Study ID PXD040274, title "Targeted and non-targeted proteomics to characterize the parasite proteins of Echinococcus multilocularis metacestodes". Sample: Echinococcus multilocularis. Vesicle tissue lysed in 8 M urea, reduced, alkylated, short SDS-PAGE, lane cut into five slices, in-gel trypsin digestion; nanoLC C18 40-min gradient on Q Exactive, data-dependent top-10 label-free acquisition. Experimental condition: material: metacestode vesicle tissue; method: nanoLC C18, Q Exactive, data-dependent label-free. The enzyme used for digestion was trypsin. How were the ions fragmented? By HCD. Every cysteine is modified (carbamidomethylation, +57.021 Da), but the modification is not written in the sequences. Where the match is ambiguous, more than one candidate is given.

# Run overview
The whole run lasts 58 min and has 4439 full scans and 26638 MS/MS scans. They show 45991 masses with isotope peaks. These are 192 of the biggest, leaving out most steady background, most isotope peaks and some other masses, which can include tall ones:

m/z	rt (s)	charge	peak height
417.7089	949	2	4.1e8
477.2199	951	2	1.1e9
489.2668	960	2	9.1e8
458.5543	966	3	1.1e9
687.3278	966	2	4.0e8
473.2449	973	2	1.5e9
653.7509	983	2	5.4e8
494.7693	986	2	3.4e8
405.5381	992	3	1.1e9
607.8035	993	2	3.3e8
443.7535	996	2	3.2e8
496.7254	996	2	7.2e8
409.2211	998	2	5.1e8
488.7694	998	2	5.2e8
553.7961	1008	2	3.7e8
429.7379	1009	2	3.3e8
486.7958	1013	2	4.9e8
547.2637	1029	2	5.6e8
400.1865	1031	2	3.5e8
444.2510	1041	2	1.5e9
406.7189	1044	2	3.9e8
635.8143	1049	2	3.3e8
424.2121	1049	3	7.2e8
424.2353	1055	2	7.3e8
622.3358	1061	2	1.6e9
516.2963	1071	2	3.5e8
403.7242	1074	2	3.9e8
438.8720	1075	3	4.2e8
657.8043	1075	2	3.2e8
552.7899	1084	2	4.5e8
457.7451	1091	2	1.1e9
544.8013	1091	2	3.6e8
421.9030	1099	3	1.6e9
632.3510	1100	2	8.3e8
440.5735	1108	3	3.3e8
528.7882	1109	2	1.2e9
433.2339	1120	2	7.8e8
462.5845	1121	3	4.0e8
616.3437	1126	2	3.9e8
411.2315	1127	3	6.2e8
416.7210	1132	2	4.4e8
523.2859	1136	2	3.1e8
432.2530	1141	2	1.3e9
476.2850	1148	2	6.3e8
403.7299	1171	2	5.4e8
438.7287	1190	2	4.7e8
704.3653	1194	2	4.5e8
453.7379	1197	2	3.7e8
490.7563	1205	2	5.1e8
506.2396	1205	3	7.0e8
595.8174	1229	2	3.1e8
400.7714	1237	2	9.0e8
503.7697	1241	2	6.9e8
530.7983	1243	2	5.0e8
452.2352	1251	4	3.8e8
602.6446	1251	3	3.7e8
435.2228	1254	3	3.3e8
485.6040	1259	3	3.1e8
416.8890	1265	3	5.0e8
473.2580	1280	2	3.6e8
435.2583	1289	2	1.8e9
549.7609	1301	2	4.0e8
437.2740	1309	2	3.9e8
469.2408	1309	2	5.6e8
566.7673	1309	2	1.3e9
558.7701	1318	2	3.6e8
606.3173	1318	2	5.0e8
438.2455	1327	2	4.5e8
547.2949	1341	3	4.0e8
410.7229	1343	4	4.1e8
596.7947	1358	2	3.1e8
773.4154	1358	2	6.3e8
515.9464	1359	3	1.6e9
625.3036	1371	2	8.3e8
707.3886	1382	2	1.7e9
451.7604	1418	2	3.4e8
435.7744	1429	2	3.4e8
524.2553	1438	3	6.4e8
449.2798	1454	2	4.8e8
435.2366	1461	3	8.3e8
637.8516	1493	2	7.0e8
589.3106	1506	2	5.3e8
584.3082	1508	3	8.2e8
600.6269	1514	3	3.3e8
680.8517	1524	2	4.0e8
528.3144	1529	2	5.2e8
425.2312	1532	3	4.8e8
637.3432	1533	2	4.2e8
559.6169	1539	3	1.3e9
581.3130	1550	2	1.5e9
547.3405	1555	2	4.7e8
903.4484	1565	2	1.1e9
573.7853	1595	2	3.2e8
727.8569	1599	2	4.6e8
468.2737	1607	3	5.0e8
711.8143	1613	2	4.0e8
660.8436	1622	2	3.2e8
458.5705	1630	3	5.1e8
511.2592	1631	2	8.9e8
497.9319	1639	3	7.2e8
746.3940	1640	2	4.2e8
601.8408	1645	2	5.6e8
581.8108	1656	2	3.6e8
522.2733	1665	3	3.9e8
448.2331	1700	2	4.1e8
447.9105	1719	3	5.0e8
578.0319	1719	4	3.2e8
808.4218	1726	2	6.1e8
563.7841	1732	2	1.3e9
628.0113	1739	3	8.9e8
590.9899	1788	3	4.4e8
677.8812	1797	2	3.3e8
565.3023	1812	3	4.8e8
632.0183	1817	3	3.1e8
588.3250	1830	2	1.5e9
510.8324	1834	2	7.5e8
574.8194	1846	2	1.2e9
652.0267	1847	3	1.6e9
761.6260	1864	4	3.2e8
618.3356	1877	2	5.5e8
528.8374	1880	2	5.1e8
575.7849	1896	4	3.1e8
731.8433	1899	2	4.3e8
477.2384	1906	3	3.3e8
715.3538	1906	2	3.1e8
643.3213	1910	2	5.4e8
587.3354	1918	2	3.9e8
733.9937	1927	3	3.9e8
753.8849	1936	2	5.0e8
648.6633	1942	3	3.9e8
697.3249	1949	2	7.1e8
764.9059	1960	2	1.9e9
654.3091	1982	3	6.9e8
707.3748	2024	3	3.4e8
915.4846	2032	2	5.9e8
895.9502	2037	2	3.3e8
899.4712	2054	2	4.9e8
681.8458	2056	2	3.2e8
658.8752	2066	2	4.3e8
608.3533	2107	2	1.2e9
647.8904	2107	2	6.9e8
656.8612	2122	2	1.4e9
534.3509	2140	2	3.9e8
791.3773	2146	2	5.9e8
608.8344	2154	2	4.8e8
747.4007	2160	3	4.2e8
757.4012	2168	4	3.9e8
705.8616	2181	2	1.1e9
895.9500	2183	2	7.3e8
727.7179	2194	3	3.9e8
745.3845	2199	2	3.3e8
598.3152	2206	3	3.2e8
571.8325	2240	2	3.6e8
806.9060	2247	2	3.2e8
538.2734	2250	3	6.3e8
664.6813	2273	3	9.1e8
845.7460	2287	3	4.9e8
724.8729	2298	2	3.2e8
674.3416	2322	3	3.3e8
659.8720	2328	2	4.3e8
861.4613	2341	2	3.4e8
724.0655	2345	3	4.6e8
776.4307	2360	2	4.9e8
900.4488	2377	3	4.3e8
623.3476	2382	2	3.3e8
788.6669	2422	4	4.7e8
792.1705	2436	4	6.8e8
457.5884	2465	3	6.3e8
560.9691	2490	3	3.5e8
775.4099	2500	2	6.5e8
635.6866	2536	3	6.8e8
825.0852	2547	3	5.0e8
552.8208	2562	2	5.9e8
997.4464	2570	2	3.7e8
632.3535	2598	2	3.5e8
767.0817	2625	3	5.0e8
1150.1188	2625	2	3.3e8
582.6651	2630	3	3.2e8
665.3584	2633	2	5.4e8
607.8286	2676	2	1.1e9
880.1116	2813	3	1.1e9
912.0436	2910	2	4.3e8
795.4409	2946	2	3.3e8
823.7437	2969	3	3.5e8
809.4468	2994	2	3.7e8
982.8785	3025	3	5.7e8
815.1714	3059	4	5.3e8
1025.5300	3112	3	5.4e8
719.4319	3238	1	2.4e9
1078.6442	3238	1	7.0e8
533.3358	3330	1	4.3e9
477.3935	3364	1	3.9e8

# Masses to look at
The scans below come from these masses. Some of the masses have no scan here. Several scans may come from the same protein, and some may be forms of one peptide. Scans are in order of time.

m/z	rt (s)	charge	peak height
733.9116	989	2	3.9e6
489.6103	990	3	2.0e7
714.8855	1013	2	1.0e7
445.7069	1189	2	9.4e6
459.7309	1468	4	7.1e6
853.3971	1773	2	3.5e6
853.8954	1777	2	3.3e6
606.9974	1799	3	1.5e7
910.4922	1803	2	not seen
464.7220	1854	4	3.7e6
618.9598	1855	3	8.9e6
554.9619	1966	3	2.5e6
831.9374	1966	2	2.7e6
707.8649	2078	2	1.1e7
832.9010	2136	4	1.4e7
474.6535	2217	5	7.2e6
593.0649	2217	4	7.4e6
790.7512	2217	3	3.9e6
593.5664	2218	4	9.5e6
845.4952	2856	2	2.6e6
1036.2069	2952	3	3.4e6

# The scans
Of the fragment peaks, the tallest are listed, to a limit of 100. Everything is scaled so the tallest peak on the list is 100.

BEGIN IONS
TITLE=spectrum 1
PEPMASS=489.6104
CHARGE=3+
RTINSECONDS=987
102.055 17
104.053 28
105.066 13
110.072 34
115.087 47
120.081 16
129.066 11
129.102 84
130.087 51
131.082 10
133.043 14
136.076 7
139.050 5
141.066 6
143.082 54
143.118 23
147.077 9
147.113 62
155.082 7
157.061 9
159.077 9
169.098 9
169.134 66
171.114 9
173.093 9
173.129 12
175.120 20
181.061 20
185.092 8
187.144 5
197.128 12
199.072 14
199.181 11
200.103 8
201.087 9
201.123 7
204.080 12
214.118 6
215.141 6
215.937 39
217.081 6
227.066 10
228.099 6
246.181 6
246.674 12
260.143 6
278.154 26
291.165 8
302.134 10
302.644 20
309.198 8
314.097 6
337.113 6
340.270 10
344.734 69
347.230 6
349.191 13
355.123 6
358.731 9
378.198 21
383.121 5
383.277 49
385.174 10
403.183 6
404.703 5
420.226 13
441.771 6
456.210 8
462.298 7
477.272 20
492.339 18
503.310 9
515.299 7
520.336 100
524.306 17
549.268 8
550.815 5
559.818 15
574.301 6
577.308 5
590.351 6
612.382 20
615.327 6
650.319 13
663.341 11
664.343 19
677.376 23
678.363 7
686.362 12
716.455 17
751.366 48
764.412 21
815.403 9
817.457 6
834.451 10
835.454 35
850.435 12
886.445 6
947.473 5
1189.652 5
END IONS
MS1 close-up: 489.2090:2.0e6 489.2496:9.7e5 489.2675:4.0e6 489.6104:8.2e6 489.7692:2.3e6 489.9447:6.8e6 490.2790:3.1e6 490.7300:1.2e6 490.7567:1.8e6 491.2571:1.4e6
Best hit: IIRHPVTTEAAMK
Confidence in the match: 99%
From: 60S ribosomal protein L23a (EmuJ_000556100, A0A068Y7Q0)
Matched peaks:
520.336 → b4
129.102 → y1-H2O
147.113 → y1
130.087 → y1-NH3
383.277 → b3
751.366 → y7
110.072 → H immonium
104.053 → M immonium
278.154 → y2
677.376 → y12(2+)
492.339 → a4
524.306 → b9(2+)
102.055 → E immonium
716.455 → b6
559.818 → b10(2+)
420.226 → y4
650.319 → y6
349.191 → y3
850.435 → y8
199.181 → a2
302.134 → int. TEA
503.310 → b4-NH3
358.731 → b6(2+)
309.198 → b5(2+)
549.268 → y5
515.299 → b9-H2O(2+)
260.143 → y2-H2O
403.183 → int. TTEA
947.473 → y9
550.815 → b10-H2O(2+)
1189.652 → b11
Likely co-fragmented peptide: AAASSIVSGSK [z=2] - b2 143.082, b3 214.118, y3 291.165, y4 378.198, y6 590.351, y8 764.412, y9 835.454

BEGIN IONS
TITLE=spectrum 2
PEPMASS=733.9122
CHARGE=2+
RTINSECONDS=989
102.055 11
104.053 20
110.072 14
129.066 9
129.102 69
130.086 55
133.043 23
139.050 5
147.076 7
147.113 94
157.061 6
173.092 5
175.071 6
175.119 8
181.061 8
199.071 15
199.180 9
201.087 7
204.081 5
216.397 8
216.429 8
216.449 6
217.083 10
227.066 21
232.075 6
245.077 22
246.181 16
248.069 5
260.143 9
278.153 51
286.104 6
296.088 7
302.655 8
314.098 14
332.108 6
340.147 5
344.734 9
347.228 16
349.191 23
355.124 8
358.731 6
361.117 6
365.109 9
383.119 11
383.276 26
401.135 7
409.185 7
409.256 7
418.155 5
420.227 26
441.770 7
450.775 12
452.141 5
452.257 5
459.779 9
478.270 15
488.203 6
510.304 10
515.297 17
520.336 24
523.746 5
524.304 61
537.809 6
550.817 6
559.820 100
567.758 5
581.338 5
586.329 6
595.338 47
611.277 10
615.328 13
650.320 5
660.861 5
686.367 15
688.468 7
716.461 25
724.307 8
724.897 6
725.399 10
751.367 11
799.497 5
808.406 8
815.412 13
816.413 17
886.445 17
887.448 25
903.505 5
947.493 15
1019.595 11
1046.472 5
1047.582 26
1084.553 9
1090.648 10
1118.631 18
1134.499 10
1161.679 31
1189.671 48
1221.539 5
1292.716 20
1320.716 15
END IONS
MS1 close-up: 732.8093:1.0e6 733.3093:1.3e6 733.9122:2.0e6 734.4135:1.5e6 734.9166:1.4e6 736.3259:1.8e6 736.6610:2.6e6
Same neutral mass as scan 1, at another charge and at about the same time. Recurring here: that scan's b11, y1, y2, y3, y4, y6, y7 and y9.
Best hit: IIRHPVTTEAAMK
Confidence in the match: 99%
From: 60S ribosomal protein L23a (EmuJ_000556100, A0A068Y7Q0)
Matched peaks:
559.820 → b10(2+)
147.113 → y1
129.102 → y1-H2O
524.304 → b9(2+)
130.086 → y1-NH3
278.153 → y2
1189.671 → b11
595.338 → b11(2+)
1161.679 → a11
420.227 → y4
383.276 → b3
716.461 → b6
520.336 → b4
349.191 → y3
1292.716 → a12
104.053 → M immonium
1118.631 → b10
515.297 → b9-H2O(2+)
947.493 → y9
1320.716 → b12
110.072 → H immonium
450.775 → b8-H2O(2+)
751.367 → y7
102.055 → E immonium
725.399 → precursor-NH3(2+)
1084.553 → y10
260.143 → y2-H2O
459.779 → b8(2+)
199.180 → a2
409.256 → b7(2+)
201.087 → int. EA
724.897 → precursor-H2O(2+)
358.731 → b6(2+)
586.329 → b11-H2O(2+)
550.817 → b10-H2O(2+)
799.497 → b7-H2O
650.320 → y6
173.092 → int. EA-CO
660.861 → b12(2+)
Likely co-fragmented peptide: EDSSCAEAHMTVK [z=2] - b2 245.077, y2 246.181, b3 332.108, y3 347.228, y4 478.270, y5 615.328, y6 686.367, y7 815.412, y8 886.445, y9 1046.472

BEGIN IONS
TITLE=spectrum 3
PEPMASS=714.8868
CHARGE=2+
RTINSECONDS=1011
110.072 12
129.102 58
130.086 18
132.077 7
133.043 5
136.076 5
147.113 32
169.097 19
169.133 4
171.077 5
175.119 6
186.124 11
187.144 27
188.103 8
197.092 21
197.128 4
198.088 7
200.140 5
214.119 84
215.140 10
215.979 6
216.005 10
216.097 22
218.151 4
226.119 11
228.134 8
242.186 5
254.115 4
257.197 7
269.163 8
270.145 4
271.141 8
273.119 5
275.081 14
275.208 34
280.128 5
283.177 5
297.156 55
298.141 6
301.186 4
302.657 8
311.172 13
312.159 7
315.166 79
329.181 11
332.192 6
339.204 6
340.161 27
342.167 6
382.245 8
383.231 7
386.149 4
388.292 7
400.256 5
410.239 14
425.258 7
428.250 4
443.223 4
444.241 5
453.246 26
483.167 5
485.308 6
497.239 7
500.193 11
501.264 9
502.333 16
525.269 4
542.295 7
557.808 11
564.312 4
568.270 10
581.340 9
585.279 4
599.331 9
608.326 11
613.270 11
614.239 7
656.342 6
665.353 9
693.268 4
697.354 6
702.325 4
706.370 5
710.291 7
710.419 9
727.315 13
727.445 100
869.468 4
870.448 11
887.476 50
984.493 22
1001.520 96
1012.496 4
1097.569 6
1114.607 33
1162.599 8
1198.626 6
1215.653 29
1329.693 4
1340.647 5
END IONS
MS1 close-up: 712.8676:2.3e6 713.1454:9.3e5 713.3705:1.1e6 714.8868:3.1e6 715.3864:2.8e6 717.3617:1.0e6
Best hit: VNTLNCPQNIKK
Confidence in the match: 99%
From: 60S ribosomal protein L23a (EmuJ_000556100, A0A068Y7Q0)
Matched peaks:
727.445 → y6
1001.520 → y8
214.119 → b2
315.166 → b3
129.102 → y1-H2O
297.156 → b3-H2O
887.476 → y7
275.208 → y2
1114.607 → y9
147.113 → y1
1215.653 → y10
187.144 → int. TL-CO
340.161 → int. PQN
453.246 → int. PQNI
984.493 → y8-NH3
216.097 → int. NT
197.092 → b2-NH3
130.086 → y1-NH3
502.333 → y4
410.239 → b4-H2O
275.081 → int. NC
311.172 → int. NTL-H2O
226.119 → int. PQ
500.193 → int. NCPQ
870.448 → y7-NH3
329.181 → int. NTL
608.326 → y10(2+)
186.124 → a2
557.808 → y9(2+)
215.140 → int. TL
710.419 → y6-NH3
501.264 → y8(2+)
581.340 → int. PQNIK
665.353 → y11(2+)
188.103 → int. NT-CO
228.134 → int. LN
388.292 → y3
542.295 → b5
257.197 → y2-H2O
198.088 → int. NT-H2O
1198.626 → y10-NH3
1097.569 → y9-NH3
656.342 → y11-H2O(2+)
298.141 → b3-NH3
485.308 → y4-NH3
242.186 → int. IK
400.256 → a4
706.370 → precursor-NH3(2+)
444.241 → y7(2+)
200.140 → int. LN-CO
133.043 → C(cam) immonium
525.269 → b5-NH3
702.325 → b6
386.149 → int. CPQ
1329.693 → y11
197.128 → int. TL-H2O
428.250 → b4
443.223 → int. NTLN

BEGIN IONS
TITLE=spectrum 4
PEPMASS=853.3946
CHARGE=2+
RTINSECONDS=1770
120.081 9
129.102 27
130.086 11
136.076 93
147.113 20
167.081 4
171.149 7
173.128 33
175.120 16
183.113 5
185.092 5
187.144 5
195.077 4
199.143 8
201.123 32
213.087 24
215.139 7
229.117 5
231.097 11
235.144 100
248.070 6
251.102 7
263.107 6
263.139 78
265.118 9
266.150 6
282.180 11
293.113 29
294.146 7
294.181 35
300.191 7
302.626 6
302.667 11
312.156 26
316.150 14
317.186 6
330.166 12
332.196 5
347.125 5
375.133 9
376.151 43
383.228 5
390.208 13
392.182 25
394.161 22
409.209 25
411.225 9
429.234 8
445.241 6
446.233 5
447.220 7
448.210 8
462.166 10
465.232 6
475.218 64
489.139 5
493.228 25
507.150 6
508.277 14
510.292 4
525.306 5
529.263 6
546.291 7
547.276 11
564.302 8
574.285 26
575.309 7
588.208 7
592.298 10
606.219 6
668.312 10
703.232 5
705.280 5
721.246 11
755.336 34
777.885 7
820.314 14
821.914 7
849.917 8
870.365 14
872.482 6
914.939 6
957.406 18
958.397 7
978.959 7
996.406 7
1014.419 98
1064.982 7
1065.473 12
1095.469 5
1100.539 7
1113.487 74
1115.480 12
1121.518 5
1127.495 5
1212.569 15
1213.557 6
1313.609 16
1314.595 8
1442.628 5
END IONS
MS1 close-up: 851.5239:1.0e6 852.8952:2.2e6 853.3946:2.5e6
Best hit: VYETVVGSDSCVDFK isolated at M+1
Confidence in the match: 99%
From: COP9 signalosome complex subunit 6 (EmuJ_000331200, A0A068Y0F5)
Matched peaks:
235.144 → a2
1014.419 → y9
136.076 → Y immonium
263.139 → b2
1113.487 → y10
475.218 → b4-H2O
376.151 → int. YET-H2O
294.181 → y2
755.336 → y6
173.128 → int. TV-CO
201.123 → int. TV
293.113 → int. YE
129.102 → y1-H2O
312.156 → int. ETV-H2O
574.285 → b5-H2O
392.182 → b3
493.228 → b4
409.209 → y3
213.087 → int. ET-H2O
394.161 → int. YET
147.113 → y1
957.406 → y8
1313.609 → y12
1212.569 → y11
508.277 → y4
870.365 → y7
330.166 → int. ETV
282.180 → int. TVV-H2O
231.097 → int. ET
130.086 → y1-NH3
668.312 → y5
592.298 → b5
462.166 → int. DSCV
375.133 → int. CVD
265.118 → int. YE-CO
120.081 → F immonium
199.143 → int. VV
429.234 → int. ETVV
564.302 → a5
300.191 → int. TVV
171.149 → int. VV-CO
996.406 → y9-H2O
465.232 → a4
248.070 → int. SC
183.113 → int. TV-H2O
1095.469 → y10-H2O

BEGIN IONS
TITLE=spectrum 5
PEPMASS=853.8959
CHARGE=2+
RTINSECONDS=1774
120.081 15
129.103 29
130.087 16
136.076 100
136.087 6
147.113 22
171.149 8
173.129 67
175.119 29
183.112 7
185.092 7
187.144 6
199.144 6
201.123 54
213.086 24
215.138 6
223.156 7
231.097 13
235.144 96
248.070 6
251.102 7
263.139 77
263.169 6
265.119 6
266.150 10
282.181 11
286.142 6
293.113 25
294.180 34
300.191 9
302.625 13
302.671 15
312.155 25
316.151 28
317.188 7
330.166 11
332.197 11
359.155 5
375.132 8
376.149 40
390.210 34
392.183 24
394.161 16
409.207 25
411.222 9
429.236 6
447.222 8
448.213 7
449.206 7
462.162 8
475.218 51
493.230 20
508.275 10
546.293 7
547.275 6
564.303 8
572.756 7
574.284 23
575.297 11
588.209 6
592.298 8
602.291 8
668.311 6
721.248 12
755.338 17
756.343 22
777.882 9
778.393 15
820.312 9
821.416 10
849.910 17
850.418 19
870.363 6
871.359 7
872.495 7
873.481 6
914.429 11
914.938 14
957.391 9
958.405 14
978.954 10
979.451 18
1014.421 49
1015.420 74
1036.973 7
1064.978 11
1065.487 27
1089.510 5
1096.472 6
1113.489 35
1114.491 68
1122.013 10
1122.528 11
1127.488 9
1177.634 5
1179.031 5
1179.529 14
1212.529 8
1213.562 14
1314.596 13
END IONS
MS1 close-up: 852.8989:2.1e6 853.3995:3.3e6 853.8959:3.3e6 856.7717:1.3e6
Best hit: VYETVVGSDSCVDFK isolated at M+2
Confidence in the match: 99%
From: COP9 signalosome complex subunit 6 (EmuJ_000331200, A0A068Y0F5)
Matched peaks:
136.076 → Y immonium
235.144 → a2
263.139 → b2
1015.420 → y9+i
1114.491 → y10+i
475.218 → b4-H2O
1014.421 → y9
376.149 → int. YET-H2O
1113.489 → y10
294.180 → y2
129.103 → y1-H2O
312.155 → int. ETV-H2O
409.207 → y3
392.183 → b3
574.284 → b5-H2O
147.113 → y1
756.343 → y6+i
493.230 → b4
755.338 → y6
394.161 → int. YET
130.087 → y1-NH3
120.081 → F immonium
330.166 → int. ETV
282.181 → int. TVV-H2O
508.275 → y4
300.191 → int. TVV
957.391 → y8
462.162 → int. DSCV
564.303 → a5
592.298 → b5
375.132 → int. CVD
871.359 → y7+i
870.363 → y7
429.236 → int. ETVV
668.311 → y5
1096.472 → y10-NH3
359.155 → int. VGSD

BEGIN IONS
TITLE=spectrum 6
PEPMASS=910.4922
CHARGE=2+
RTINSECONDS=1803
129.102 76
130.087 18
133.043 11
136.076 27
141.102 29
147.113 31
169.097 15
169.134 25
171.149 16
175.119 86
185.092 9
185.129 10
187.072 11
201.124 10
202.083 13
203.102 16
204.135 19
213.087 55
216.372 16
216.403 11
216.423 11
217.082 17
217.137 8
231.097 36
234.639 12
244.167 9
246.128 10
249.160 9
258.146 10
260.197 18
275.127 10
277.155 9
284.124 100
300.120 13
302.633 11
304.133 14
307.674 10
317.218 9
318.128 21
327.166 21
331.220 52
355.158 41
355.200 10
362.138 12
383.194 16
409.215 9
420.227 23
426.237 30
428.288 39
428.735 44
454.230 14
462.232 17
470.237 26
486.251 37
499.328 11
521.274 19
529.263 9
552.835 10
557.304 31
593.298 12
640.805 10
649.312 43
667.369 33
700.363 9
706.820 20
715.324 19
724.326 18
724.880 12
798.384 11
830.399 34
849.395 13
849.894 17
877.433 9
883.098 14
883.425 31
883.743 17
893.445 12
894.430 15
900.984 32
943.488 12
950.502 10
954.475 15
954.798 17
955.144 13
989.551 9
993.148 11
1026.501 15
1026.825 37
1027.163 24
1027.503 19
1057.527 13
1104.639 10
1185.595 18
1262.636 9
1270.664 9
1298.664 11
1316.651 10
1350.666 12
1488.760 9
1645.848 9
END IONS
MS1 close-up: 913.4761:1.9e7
Best hit: KIEDNDTLVFVVDRR isolated at M+1
Confidence in the match: 50%
From: 60S ribosomal protein L23a (EmuJ_000556100, A0A068Y7Q0), if the peptide is right
Matched peaks:
175.119 → y1
331.220 → y2
486.251 → b4
667.369 → y11(2+)
900.984 → precursor-H2O(2+)
715.324 → b6
724.880 → y12(2+)
552.835 → y9(2+)
1104.639 → y9
1488.760 → b13

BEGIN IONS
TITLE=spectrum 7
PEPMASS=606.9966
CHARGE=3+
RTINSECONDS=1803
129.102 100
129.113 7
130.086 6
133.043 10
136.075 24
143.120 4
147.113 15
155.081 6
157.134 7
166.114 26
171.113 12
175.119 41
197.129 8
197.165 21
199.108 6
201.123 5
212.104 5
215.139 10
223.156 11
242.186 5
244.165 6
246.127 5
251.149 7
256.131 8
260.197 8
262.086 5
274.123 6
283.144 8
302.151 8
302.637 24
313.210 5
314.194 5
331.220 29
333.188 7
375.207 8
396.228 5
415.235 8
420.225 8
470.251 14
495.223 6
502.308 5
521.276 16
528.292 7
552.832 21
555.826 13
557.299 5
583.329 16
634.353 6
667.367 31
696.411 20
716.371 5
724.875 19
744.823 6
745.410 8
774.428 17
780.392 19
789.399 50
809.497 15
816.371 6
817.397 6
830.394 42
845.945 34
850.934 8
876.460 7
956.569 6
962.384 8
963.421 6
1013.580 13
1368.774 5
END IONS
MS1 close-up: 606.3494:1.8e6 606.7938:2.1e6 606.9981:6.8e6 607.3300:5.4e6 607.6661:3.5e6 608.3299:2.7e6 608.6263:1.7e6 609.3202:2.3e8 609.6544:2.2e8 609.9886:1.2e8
Best hit: KIEDNDTLVFVVDRR
Confidence in the match: 99%
From: 60S ribosomal protein L23a (EmuJ_000556100, A0A068Y7Q0)
Matched peaks:
789.399 → y13(2+)
175.119 → y1
845.945 → y14(2+)
667.367 → y11(2+)
331.220 → y2
166.114 → y2(2+)
552.832 → y9(2+)
724.875 → y12(2+)
780.392 → y13-H2O(2+)
774.428 → y6-NH3
528.292 → y4-NH3
129.113 → R immonium
816.371 → b7
502.308 → y8(2+)
313.210 → y2-H2O
716.371 → y12-NH3(2+)
396.228 → y6(2+)
314.194 → y2-NH3
242.186 → b2

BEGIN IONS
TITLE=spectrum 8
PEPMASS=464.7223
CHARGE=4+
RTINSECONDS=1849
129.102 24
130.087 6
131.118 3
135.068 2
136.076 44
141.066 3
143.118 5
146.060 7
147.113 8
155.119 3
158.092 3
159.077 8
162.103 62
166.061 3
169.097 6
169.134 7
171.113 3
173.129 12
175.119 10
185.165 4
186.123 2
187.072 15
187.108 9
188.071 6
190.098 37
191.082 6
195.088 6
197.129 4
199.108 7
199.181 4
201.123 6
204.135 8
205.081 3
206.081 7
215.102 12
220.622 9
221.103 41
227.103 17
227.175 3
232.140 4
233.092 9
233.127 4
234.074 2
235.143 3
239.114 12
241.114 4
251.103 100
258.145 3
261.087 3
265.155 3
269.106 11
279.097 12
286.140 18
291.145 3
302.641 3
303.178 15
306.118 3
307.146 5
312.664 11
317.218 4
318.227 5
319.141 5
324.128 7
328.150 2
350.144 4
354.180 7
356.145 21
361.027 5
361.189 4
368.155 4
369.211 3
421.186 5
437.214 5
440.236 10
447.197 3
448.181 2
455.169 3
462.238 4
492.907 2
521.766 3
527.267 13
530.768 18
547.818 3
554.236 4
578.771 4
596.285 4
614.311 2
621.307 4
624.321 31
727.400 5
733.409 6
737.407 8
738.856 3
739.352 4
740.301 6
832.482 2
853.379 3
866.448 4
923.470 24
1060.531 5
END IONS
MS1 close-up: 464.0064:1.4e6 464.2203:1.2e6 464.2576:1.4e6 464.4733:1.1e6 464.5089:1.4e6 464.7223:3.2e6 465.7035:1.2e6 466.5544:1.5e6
Best hit: DYVDAVMHGELPSHAGR isolated at M+2
Confidence in the match: 99%
From: COP9 signalosome complex subunit 6 (EmuJ_000331200, A0A068Y0F5)
Matched peaks:
251.103 → a2
136.076 → Y immonium
624.321 → y6
923.470 → y9
530.768 → y10(2+)
286.140 → int. VDA
303.178 → y3
527.267 → y5
279.097 → b2
312.664 → y6(2+)
175.119 → y1
440.236 → y4
220.622 → y4(2+)
737.407 → y7
324.128 → int. HGE
354.180 → y10(3+)
437.214 → int. HGEL
1060.531 → y10
232.140 → y2
866.448 → y8
596.285 → y11(2+)
739.352 → y14(2+)+i
462.238 → y9(2+)
306.118 → int. HGE-H2O
738.856 → y14(2+)
455.169 → int. MHGE
369.211 → y7(2+)
521.766 → y10-H2O(2+)
261.087 → b2-H2O
158.092 → y1-NH3
492.907 → y14(3+)

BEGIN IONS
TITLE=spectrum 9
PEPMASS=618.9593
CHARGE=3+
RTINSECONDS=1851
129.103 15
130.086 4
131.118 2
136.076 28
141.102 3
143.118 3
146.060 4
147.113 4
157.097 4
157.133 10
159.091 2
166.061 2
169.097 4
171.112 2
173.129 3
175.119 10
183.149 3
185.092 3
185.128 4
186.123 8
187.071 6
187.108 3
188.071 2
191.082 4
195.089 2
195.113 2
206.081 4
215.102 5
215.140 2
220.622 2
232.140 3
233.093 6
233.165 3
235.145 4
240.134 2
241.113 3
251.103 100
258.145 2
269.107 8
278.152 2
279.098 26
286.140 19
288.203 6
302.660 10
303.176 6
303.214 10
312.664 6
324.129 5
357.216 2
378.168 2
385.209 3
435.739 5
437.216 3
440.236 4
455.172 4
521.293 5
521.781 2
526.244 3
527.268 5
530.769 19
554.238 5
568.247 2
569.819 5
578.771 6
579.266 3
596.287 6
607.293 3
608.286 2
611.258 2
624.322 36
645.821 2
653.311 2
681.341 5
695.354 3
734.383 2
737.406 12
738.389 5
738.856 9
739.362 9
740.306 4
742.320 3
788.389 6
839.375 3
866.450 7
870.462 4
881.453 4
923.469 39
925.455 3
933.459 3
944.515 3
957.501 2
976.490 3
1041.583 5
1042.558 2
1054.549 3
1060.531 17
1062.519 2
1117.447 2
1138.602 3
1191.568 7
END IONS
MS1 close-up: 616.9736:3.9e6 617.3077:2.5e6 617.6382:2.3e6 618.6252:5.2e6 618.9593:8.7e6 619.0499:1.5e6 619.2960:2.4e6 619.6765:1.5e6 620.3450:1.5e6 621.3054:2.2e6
Best hit: DYVDAVMHGELPSHAGR isolated at M+1
Confidence in the match: 99%
From: COP9 signalosome complex subunit 6 (EmuJ_000331200, A0A068Y0F5)
Matched peaks:
251.103 → a2
923.469 → y9
624.322 → y6
136.076 → Y immonium
279.098 → b2
530.769 → y10(2+)
286.140 → int. VDA
1060.531 → y10
737.406 → y7
175.119 → y1
739.362 → y14(2+)+i
738.856 → y14(2+)
269.107 → int. MH
1191.568 → y11
866.450 → y8
596.287 → y11(2+)
187.071 → int. DA
303.176 → y3
312.664 → y6(2+)
788.389 → y15(2+)
215.102 → int. VD
324.129 → int. HGE
527.268 → y5
681.341 → y13(2+)
440.236 → y4
157.097 → int. PS-CO
455.172 → int. MHGE
385.209 → int. VDAV
232.140 → y2
241.113 → int. MH-CO
607.293 → y6-NH3
437.216 → int. HGEL
185.092 → int. PS
187.108 → int. VD-CO
143.118 → int. AV-CO
220.622 → y4(2+)
645.821 → y12(2+)
378.168 → b3
195.089 → int. HG
171.112 → int. AV

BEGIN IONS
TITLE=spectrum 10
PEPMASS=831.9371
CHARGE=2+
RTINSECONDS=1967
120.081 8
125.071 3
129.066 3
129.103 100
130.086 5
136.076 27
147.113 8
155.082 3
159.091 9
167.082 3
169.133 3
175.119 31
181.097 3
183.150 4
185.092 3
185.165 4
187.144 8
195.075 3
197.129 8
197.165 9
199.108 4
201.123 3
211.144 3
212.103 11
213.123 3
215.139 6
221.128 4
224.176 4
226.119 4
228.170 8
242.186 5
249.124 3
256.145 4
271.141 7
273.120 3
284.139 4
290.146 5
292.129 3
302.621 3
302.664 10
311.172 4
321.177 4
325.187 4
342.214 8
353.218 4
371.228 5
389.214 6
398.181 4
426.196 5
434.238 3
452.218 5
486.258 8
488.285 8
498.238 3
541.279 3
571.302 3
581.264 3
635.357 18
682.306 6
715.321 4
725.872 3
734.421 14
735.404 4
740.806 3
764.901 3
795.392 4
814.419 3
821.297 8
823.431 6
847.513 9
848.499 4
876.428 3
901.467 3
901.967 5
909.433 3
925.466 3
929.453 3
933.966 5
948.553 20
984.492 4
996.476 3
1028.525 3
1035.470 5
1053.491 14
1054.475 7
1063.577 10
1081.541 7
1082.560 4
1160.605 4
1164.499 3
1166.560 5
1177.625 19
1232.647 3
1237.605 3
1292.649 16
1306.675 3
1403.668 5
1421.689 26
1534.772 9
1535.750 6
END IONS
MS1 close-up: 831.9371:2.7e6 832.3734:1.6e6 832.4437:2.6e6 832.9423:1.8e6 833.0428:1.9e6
Best hit: KIEDNDTLVFVVDR
Confidence in the match: 99%
From: 60S ribosomal protein L23a (EmuJ_000556100, A0A068Y7Q0)
Matched peaks:
175.119 → y1
1421.689 → y12
948.553 → y8
1177.625 → y10
635.357 → y5
1292.649 → y11
734.421 → y6
1063.577 → y9
1534.772 → y13
847.513 → y7
120.081 → F immonium
488.285 → y4
486.258 → b4
389.214 → y3
823.431 → precursor-NH3(2+)
242.186 → b2
1403.668 → y12-H2O
290.146 → y2
371.228 → b3
715.321 → b6
224.176 → b2-H2O
353.218 → b3-H2O
1160.605 → y10-NH3
901.467 → a8
929.453 → b8
1028.525 → b9
273.120 → y2-NH3

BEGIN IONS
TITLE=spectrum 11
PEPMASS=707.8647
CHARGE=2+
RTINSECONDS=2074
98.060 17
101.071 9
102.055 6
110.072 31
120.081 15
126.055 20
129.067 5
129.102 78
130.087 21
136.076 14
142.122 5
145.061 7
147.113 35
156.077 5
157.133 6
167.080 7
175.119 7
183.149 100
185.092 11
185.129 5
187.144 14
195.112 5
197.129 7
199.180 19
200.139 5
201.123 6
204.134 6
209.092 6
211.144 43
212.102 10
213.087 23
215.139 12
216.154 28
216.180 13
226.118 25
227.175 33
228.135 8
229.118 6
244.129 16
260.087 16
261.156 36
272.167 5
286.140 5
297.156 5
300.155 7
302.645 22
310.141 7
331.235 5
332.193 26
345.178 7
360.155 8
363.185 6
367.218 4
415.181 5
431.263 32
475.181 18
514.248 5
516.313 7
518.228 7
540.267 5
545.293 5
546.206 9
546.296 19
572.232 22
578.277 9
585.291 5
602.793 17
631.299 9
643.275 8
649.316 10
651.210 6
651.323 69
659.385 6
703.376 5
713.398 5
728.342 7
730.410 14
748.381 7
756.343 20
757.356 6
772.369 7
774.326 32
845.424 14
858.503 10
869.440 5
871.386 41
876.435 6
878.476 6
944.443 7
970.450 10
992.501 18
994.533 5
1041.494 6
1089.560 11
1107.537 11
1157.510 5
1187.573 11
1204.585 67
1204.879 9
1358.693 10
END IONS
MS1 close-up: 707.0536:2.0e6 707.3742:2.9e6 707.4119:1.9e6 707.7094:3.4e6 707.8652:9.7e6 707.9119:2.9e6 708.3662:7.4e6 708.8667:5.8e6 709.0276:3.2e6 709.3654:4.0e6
Best hit: LPPDFDALDVANK
Confidence in the match: 99%
From: 60S ribosomal protein L23a (EmuJ_000556100, A0A068Y7Q0)
Matched peaks:
183.149 → a2
129.102 → y1-H2O
651.323 → y12(2+)
1204.585 → y11
211.144 → b2
261.156 → y2
147.113 → y1
431.263 → y4
332.193 → y3
213.087 → int. PD
572.232 → int. PPDFD
130.087 → y1-NH3
546.296 → y5
992.501 → y9
475.181 → int. PDFD
602.793 → y11(2+)
244.129 → y2-NH3
120.081 → F immonium
730.410 → y7
845.424 → y8
185.092 → int. PD-CO
1187.573 → y11-NH3
1107.537 → y10
643.275 → int. PPDFDA
360.155 → int. PDF
310.141 → int. PPD
300.155 → int. DAL
229.118 → int. LD
201.123 → int. LD-CO
157.133 → int. AL-CO
415.181 → int. DALD
286.140 → int. DVA
869.440 → b8
185.129 → int. AL
195.112 → int. PP
Likely co-fragmented peptide: ITTTDKLGTALEQVASQSEK [z=3] - b2 215.139, y3 363.185, y5 578.277, y6 649.316, y7 748.381

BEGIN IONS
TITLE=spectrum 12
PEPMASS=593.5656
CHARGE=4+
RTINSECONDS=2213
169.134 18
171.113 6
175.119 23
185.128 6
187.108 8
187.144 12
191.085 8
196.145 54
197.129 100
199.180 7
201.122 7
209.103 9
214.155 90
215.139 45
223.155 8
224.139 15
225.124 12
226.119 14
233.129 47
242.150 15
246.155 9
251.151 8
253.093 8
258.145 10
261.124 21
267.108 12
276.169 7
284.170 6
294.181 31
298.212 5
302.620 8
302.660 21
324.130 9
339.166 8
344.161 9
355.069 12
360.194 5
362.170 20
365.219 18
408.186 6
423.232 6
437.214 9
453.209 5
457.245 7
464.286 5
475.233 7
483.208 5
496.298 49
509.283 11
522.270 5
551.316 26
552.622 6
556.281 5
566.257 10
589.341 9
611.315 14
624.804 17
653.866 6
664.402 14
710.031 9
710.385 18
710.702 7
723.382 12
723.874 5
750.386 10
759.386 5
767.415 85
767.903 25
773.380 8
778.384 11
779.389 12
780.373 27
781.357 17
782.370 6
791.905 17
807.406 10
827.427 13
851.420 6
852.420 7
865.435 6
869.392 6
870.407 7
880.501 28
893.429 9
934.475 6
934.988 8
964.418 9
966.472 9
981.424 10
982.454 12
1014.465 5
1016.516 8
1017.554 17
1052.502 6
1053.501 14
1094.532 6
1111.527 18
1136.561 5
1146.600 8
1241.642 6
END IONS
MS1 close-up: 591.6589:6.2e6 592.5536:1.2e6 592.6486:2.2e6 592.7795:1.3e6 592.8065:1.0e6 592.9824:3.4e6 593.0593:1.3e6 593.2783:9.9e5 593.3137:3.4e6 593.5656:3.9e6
Best hit: QIPYTLAHDAIEHIGVDHLAR isolated at M+2
Confidence in the match: 99%
From: COP9 signalosome complex subunit 6 (EmuJ_000331200, A0A068Y0F5)
Matched peaks:
214.155 → a2
767.415 → y7
496.298 → y4
880.501 → y8
175.119 → y1
362.170 → int. PYT
710.385 → y6
791.905 → y14(2+)
1017.554 → y9
242.150 → b2
224.139 → b2-H2O
827.427 → y15(2+)
225.124 → b2-NH3
723.382 → y13(2+)
509.283 → y9(2+)
750.386 → y7-NH3
344.161 → int. PYT-H2O
324.130 → int. AHD
246.155 → y2
437.214 → int. LAHD
710.031 → y19(3+)
1146.600 → y10
423.232 → int. TLAH

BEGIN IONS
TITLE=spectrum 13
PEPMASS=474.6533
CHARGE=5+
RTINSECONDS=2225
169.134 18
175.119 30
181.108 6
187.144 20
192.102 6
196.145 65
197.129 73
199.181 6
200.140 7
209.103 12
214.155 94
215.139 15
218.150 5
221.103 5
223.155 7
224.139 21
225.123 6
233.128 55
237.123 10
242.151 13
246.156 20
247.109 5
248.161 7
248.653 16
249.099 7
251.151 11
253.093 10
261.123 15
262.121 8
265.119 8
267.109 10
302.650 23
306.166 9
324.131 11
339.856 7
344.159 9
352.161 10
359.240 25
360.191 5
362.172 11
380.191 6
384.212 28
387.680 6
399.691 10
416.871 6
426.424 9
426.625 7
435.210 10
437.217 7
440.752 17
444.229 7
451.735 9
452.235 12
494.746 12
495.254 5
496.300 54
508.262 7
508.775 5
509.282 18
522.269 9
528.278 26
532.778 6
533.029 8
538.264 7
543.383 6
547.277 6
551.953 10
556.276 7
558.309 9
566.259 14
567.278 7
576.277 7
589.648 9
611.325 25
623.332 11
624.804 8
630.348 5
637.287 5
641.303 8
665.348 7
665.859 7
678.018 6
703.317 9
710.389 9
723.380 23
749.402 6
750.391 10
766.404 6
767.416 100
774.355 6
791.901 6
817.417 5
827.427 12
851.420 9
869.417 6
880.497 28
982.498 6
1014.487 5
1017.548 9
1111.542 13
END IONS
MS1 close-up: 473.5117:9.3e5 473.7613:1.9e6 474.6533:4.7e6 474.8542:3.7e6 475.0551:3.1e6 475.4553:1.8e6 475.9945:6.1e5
Best hit: QIPYTLAHDAIEHIGVDHLAR
Confidence in the match: 99%
From: COP9 signalosome complex subunit 6 (EmuJ_000331200, A0A068Y0F5)
Matched peaks:
767.416 → y7
214.155 → a2
197.129 → int. TL-H2O
233.128 → int. PY-CO
496.300 → y4
175.119 → y1
880.497 → y8
384.212 → y7(2+)
528.278 → y14(3+)
359.240 → y3
611.325 → y5
723.380 → y13(2+)
224.139 → b2-H2O
187.144 → int. TL-CO
246.156 → y2
509.282 → y9(2+)
440.752 → y8(2+)
248.653 → y4(2+)
261.123 → int. PY
215.139 → int. TL
242.151 → b2
827.427 → y15(2+)
209.103 → int. AH
623.332 → y17(3+)
362.172 → int. PYT
324.131 → int. AHD
251.151 → int. HI
551.953 → y15(3+)
352.161 → int. VDH
237.123 → int. YT-CO
267.109 → int. EH
750.391 → y7-NH3
253.093 → int. HD
306.166 → y5(2+)
344.159 → int. PYT-H2O
426.424 → y19(5+)
710.389 → y6
589.648 → y16(3+)
1017.548 → y9
265.119 → int. YT
437.217 → int. LAHD
665.859 → y12(2+)
249.099 → int. EH-H2O
339.856 → y9(3+)
426.625 → y19(5+)+i
223.155 → int. HI-CO
791.901 → y14(2+)
181.108 → int. AH-CO
749.402 → y7-H2O
547.277 → b10-NH3(2+)
380.191 → int. IEH
225.123 → b2-NH3
247.109 → int. YT-H2O
630.348 → y11(2+)

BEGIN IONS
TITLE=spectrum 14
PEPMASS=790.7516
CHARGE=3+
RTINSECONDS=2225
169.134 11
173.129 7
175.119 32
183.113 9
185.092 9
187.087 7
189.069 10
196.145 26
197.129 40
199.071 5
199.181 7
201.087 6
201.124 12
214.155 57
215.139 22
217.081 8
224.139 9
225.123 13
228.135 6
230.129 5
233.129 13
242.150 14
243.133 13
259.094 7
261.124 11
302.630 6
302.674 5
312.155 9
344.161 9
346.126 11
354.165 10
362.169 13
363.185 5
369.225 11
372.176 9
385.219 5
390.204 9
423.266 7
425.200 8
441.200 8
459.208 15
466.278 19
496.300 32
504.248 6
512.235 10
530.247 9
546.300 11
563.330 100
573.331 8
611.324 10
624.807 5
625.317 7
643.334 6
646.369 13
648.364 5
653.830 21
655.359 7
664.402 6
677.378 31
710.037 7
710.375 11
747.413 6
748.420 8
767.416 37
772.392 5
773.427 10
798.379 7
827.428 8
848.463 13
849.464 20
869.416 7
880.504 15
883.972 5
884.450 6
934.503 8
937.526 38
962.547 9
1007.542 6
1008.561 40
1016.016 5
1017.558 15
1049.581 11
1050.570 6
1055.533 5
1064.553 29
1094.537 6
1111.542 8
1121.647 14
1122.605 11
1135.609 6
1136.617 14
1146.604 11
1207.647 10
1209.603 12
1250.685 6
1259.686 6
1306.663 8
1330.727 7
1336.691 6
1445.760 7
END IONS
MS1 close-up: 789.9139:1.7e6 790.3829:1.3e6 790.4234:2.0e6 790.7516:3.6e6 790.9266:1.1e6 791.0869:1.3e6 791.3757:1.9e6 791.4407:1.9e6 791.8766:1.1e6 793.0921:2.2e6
Best hit: QIPYTLAHDAIEHIGVDHLAR isolated at M+1
Confidence in the match: 90%
Alternative assignments: Q[Deamidated]IPYTLAHDAIEHIGVDHLAR (prob. 5%)
A deamidated peptide is hard to tell from a heavier isotope of the unmodified one.
From: COP9 signalosome complex subunit 6 (EmuJ_000331200, A0A068Y0F5)
Matched peaks (top candidate):
214.155 → a2
767.416 → y7
496.300 → y4
175.119 → y1
1064.553 → y19(2+)
1017.558 → y9
880.504 → y8
242.150 → b2
362.169 → int. PYT
225.123 → b2-NH3
1146.604 → y10
710.375 → y19(3+)+i
611.324 → y5
224.139 → b2-H2O
344.161 → int. PYT-H2O
934.503 → y17(2+)
827.428 → y15(2+)
1330.727 → y12
1445.760 → y13
710.037 → y19(3+)
1259.686 → y11
1016.016 → y18(2+)
1055.533 → y19-H2O(2+)
883.972 → y16(2+)

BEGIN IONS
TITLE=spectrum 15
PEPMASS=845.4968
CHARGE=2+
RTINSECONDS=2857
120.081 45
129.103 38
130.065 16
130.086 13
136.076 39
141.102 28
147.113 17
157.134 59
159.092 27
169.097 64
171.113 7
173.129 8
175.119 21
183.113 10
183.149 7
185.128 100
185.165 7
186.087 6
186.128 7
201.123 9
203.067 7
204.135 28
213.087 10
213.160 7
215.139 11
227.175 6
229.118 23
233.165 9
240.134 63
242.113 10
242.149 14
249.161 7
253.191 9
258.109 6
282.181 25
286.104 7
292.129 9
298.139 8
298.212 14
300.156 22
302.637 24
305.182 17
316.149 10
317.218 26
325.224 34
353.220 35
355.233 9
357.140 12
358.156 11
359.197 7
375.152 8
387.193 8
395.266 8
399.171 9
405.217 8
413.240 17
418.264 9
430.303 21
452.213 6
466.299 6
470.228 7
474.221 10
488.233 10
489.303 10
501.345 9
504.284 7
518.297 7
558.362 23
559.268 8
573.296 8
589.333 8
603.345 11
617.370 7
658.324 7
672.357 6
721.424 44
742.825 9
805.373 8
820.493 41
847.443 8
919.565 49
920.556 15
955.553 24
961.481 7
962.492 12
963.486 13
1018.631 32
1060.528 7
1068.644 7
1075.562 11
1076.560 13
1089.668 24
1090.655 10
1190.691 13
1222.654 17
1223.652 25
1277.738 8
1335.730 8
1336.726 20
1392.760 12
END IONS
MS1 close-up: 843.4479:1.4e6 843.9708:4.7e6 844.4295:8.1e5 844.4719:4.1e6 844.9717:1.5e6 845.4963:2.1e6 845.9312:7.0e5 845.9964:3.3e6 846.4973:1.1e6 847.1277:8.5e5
Best hit: LALDSTAVVVYGALLGK
Confidence in the match: 99%
From: COP9 signalosome complex subunit 6 (EmuJ_000331200, A0A068Y0F5)
Matched peaks:
185.128 → b2
157.134 → a2
919.565 → y9
721.424 → y7
820.493 → y8
136.076 → Y immonium
129.103 → y1-H2O
1018.631 → y10
204.135 → y2
317.218 → y3
1089.668 → y11
558.362 → y6
300.156 → int. ALD
430.303 → y4
413.240 → b4
147.113 → y1
298.212 → b3
242.149 → int. GAL
130.086 → y1-NH3
1392.760 → y14
316.149 → int. LDS
292.129 → int. YGA
355.233 → int. GALL
501.345 → y5
1277.738 → y13
298.139 → int. LDS-H2O
375.152 → int. DSTA
672.357 → b7

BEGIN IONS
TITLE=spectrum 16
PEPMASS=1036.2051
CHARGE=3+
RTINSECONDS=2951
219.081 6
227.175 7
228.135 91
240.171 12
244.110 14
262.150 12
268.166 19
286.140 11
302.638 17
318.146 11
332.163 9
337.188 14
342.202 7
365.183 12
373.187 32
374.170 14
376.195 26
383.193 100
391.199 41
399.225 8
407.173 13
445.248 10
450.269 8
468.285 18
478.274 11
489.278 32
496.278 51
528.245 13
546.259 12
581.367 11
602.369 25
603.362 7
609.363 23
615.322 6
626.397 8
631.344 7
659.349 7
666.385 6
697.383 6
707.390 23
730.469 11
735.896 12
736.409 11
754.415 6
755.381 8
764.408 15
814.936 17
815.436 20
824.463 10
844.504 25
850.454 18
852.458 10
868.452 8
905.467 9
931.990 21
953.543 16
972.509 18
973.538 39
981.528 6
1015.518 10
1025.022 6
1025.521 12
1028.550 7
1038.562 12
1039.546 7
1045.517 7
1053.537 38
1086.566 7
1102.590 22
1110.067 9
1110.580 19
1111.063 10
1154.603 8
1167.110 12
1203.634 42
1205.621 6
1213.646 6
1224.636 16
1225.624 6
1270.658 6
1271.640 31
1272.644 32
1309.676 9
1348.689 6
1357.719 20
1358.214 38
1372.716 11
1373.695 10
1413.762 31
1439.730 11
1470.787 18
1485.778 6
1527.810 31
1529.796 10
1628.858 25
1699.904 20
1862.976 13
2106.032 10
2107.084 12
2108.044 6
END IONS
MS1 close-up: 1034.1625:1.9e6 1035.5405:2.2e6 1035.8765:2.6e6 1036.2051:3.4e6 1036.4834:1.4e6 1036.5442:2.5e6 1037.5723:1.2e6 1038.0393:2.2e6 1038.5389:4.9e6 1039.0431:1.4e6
Best hit: QVYPGLDLIGWYATGGPITEENKLLNSR isolated at M+2
Confidence in the match: 99%
From: COP9 signalosome complex subunit 6 (EmuJ_000331200, A0A068Y0F5)
Matched peaks:
383.193 → int. PGLD
228.135 → b2
496.278 → int. PGLDL
1203.634 → y10
391.199 → b3
973.538 → y8
1358.214 → y25(2+)+i
1053.537 → y19(2+)
489.278 → y4
373.187 → b3-H2O
1527.810 → y14
1413.762 → y12
376.195 → y3
844.504 → y7
1628.858 → y15
602.369 → y5
609.363 → int. PGLDLI
707.390 → y12(2+)
1102.590 → y9
931.990 → y17(2+)
1699.904 → y16
815.436 → y15(2+)+i
1357.719 → y25(2+)
268.166 → int. PGL
1470.787 → y13
850.454 → y16(2+)
814.936 → y15(2+)
1224.636 → b11-H2O
764.408 → y14(2+)
244.110 → int. GW
374.170 → b3-NH3
407.173 → int. GWY
528.245 → b5-NH3
1862.976 → y17
1025.521 → y18(2+)+i
262.150 → y2
735.896 → y13(2+)
1038.562 → b10-H2O
318.146 → int. YPG
730.469 → y6
478.274 → y8-H2O(2+)
286.140 → int. GLD
2106.032 → y19
1110.067 → y20(2+)
399.225 → int. GLDL
868.452 → b8-H2O
755.381 → b7-H2O
1039.546 → b10-NH3
227.175 → int. LI
342.202 → int. LDL
1025.022 → y18(2+)
981.528 → b9-H2O
1348.689 → y25-H2O(2+)
1225.624 → b11-NH3

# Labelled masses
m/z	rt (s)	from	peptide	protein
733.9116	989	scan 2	IIRHPVTTEAAMK	60S ribosomal protein L23a (A0A068Y7Q0)
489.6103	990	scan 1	IIRHPVTTEAAMK	60S ribosomal protein L23a (A0A068Y7Q0)
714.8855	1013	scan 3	VNTLNCPQNIKK	60S ribosomal protein L23a (A0A068Y7Q0)
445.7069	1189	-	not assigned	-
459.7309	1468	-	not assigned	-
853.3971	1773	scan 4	VYETVVGSDSCVDFK isolated at M+1	COP9 signalosome complex subunit 6 (A0A068Y0F5)
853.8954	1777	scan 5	VYETVVGSDSCVDFK isolated at M+2	COP9 signalosome complex subunit 6 (A0A068Y0F5)
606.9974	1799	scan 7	KIEDNDTLVFVVDRR	60S ribosomal protein L23a (A0A068Y7Q0)
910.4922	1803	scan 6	KIEDNDTLVFVVDRR isolated at M+1 (uncertain)	60S ribosomal protein L23a (A0A068Y7Q0), if the peptide is right
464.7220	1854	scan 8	DYVDAVMHGELPSHAGR isolated at M+2	COP9 signalosome complex subunit 6 (A0A068Y0F5)
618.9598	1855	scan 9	DYVDAVMHGELPSHAGR isolated at M+1	COP9 signalosome complex subunit 6 (A0A068Y0F5)
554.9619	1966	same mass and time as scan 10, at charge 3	KIEDNDTLVFVVDR	60S ribosomal protein L23a (A0A068Y7Q0)
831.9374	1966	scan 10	KIEDNDTLVFVVDR	60S ribosomal protein L23a (A0A068Y7Q0)
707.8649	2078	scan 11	LPPDFDALDVANK	60S ribosomal protein L23a (A0A068Y7Q0)
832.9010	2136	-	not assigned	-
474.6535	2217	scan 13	QIPYTLAHDAIEHIGVDHLAR	COP9 signalosome complex subunit 6 (A0A068Y0F5)
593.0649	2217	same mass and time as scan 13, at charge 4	QIPYTLAHDAIEHIGVDHLAR	COP9 signalosome complex subunit 6 (A0A068Y0F5)
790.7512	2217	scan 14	QIPYTLAHDAIEHIGVDHLAR isolated at M+1	COP9 signalosome complex subunit 6 (A0A068Y0F5)
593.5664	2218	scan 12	QIPYTLAHDAIEHIGVDHLAR isolated at M+2	COP9 signalosome complex subunit 6 (A0A068Y0F5)
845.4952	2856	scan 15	LALDSTAVVVYGALLGK	COP9 signalosome complex subunit 6 (A0A068Y0F5)
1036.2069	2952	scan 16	QVYPGLDLIGWYATGGPITEENKLLNSR isolated at M+2	COP9 signalosome complex subunit 6 (A0A068Y0F5)

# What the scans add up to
- Scans 1, 2, 3, 7, 10 and 11: 5 peptides of 60S ribosomal protein L23a (EmuJ_000556100, A0A068Y7Q0). These scans cover residues 127-154, 175-186 and 191-203 of its 207 residues. Scan 6 may belong here too.
- Scans 4, 5, 8, 9, 12, 13, 14, 15 and 16: 5 peptides of COP9 signalosome complex subunit 6 (EmuJ_000331200, A0A068Y0F5). These scans cover residues 40-56, 94-121, 148-183 and 231-247 of its 370 residues.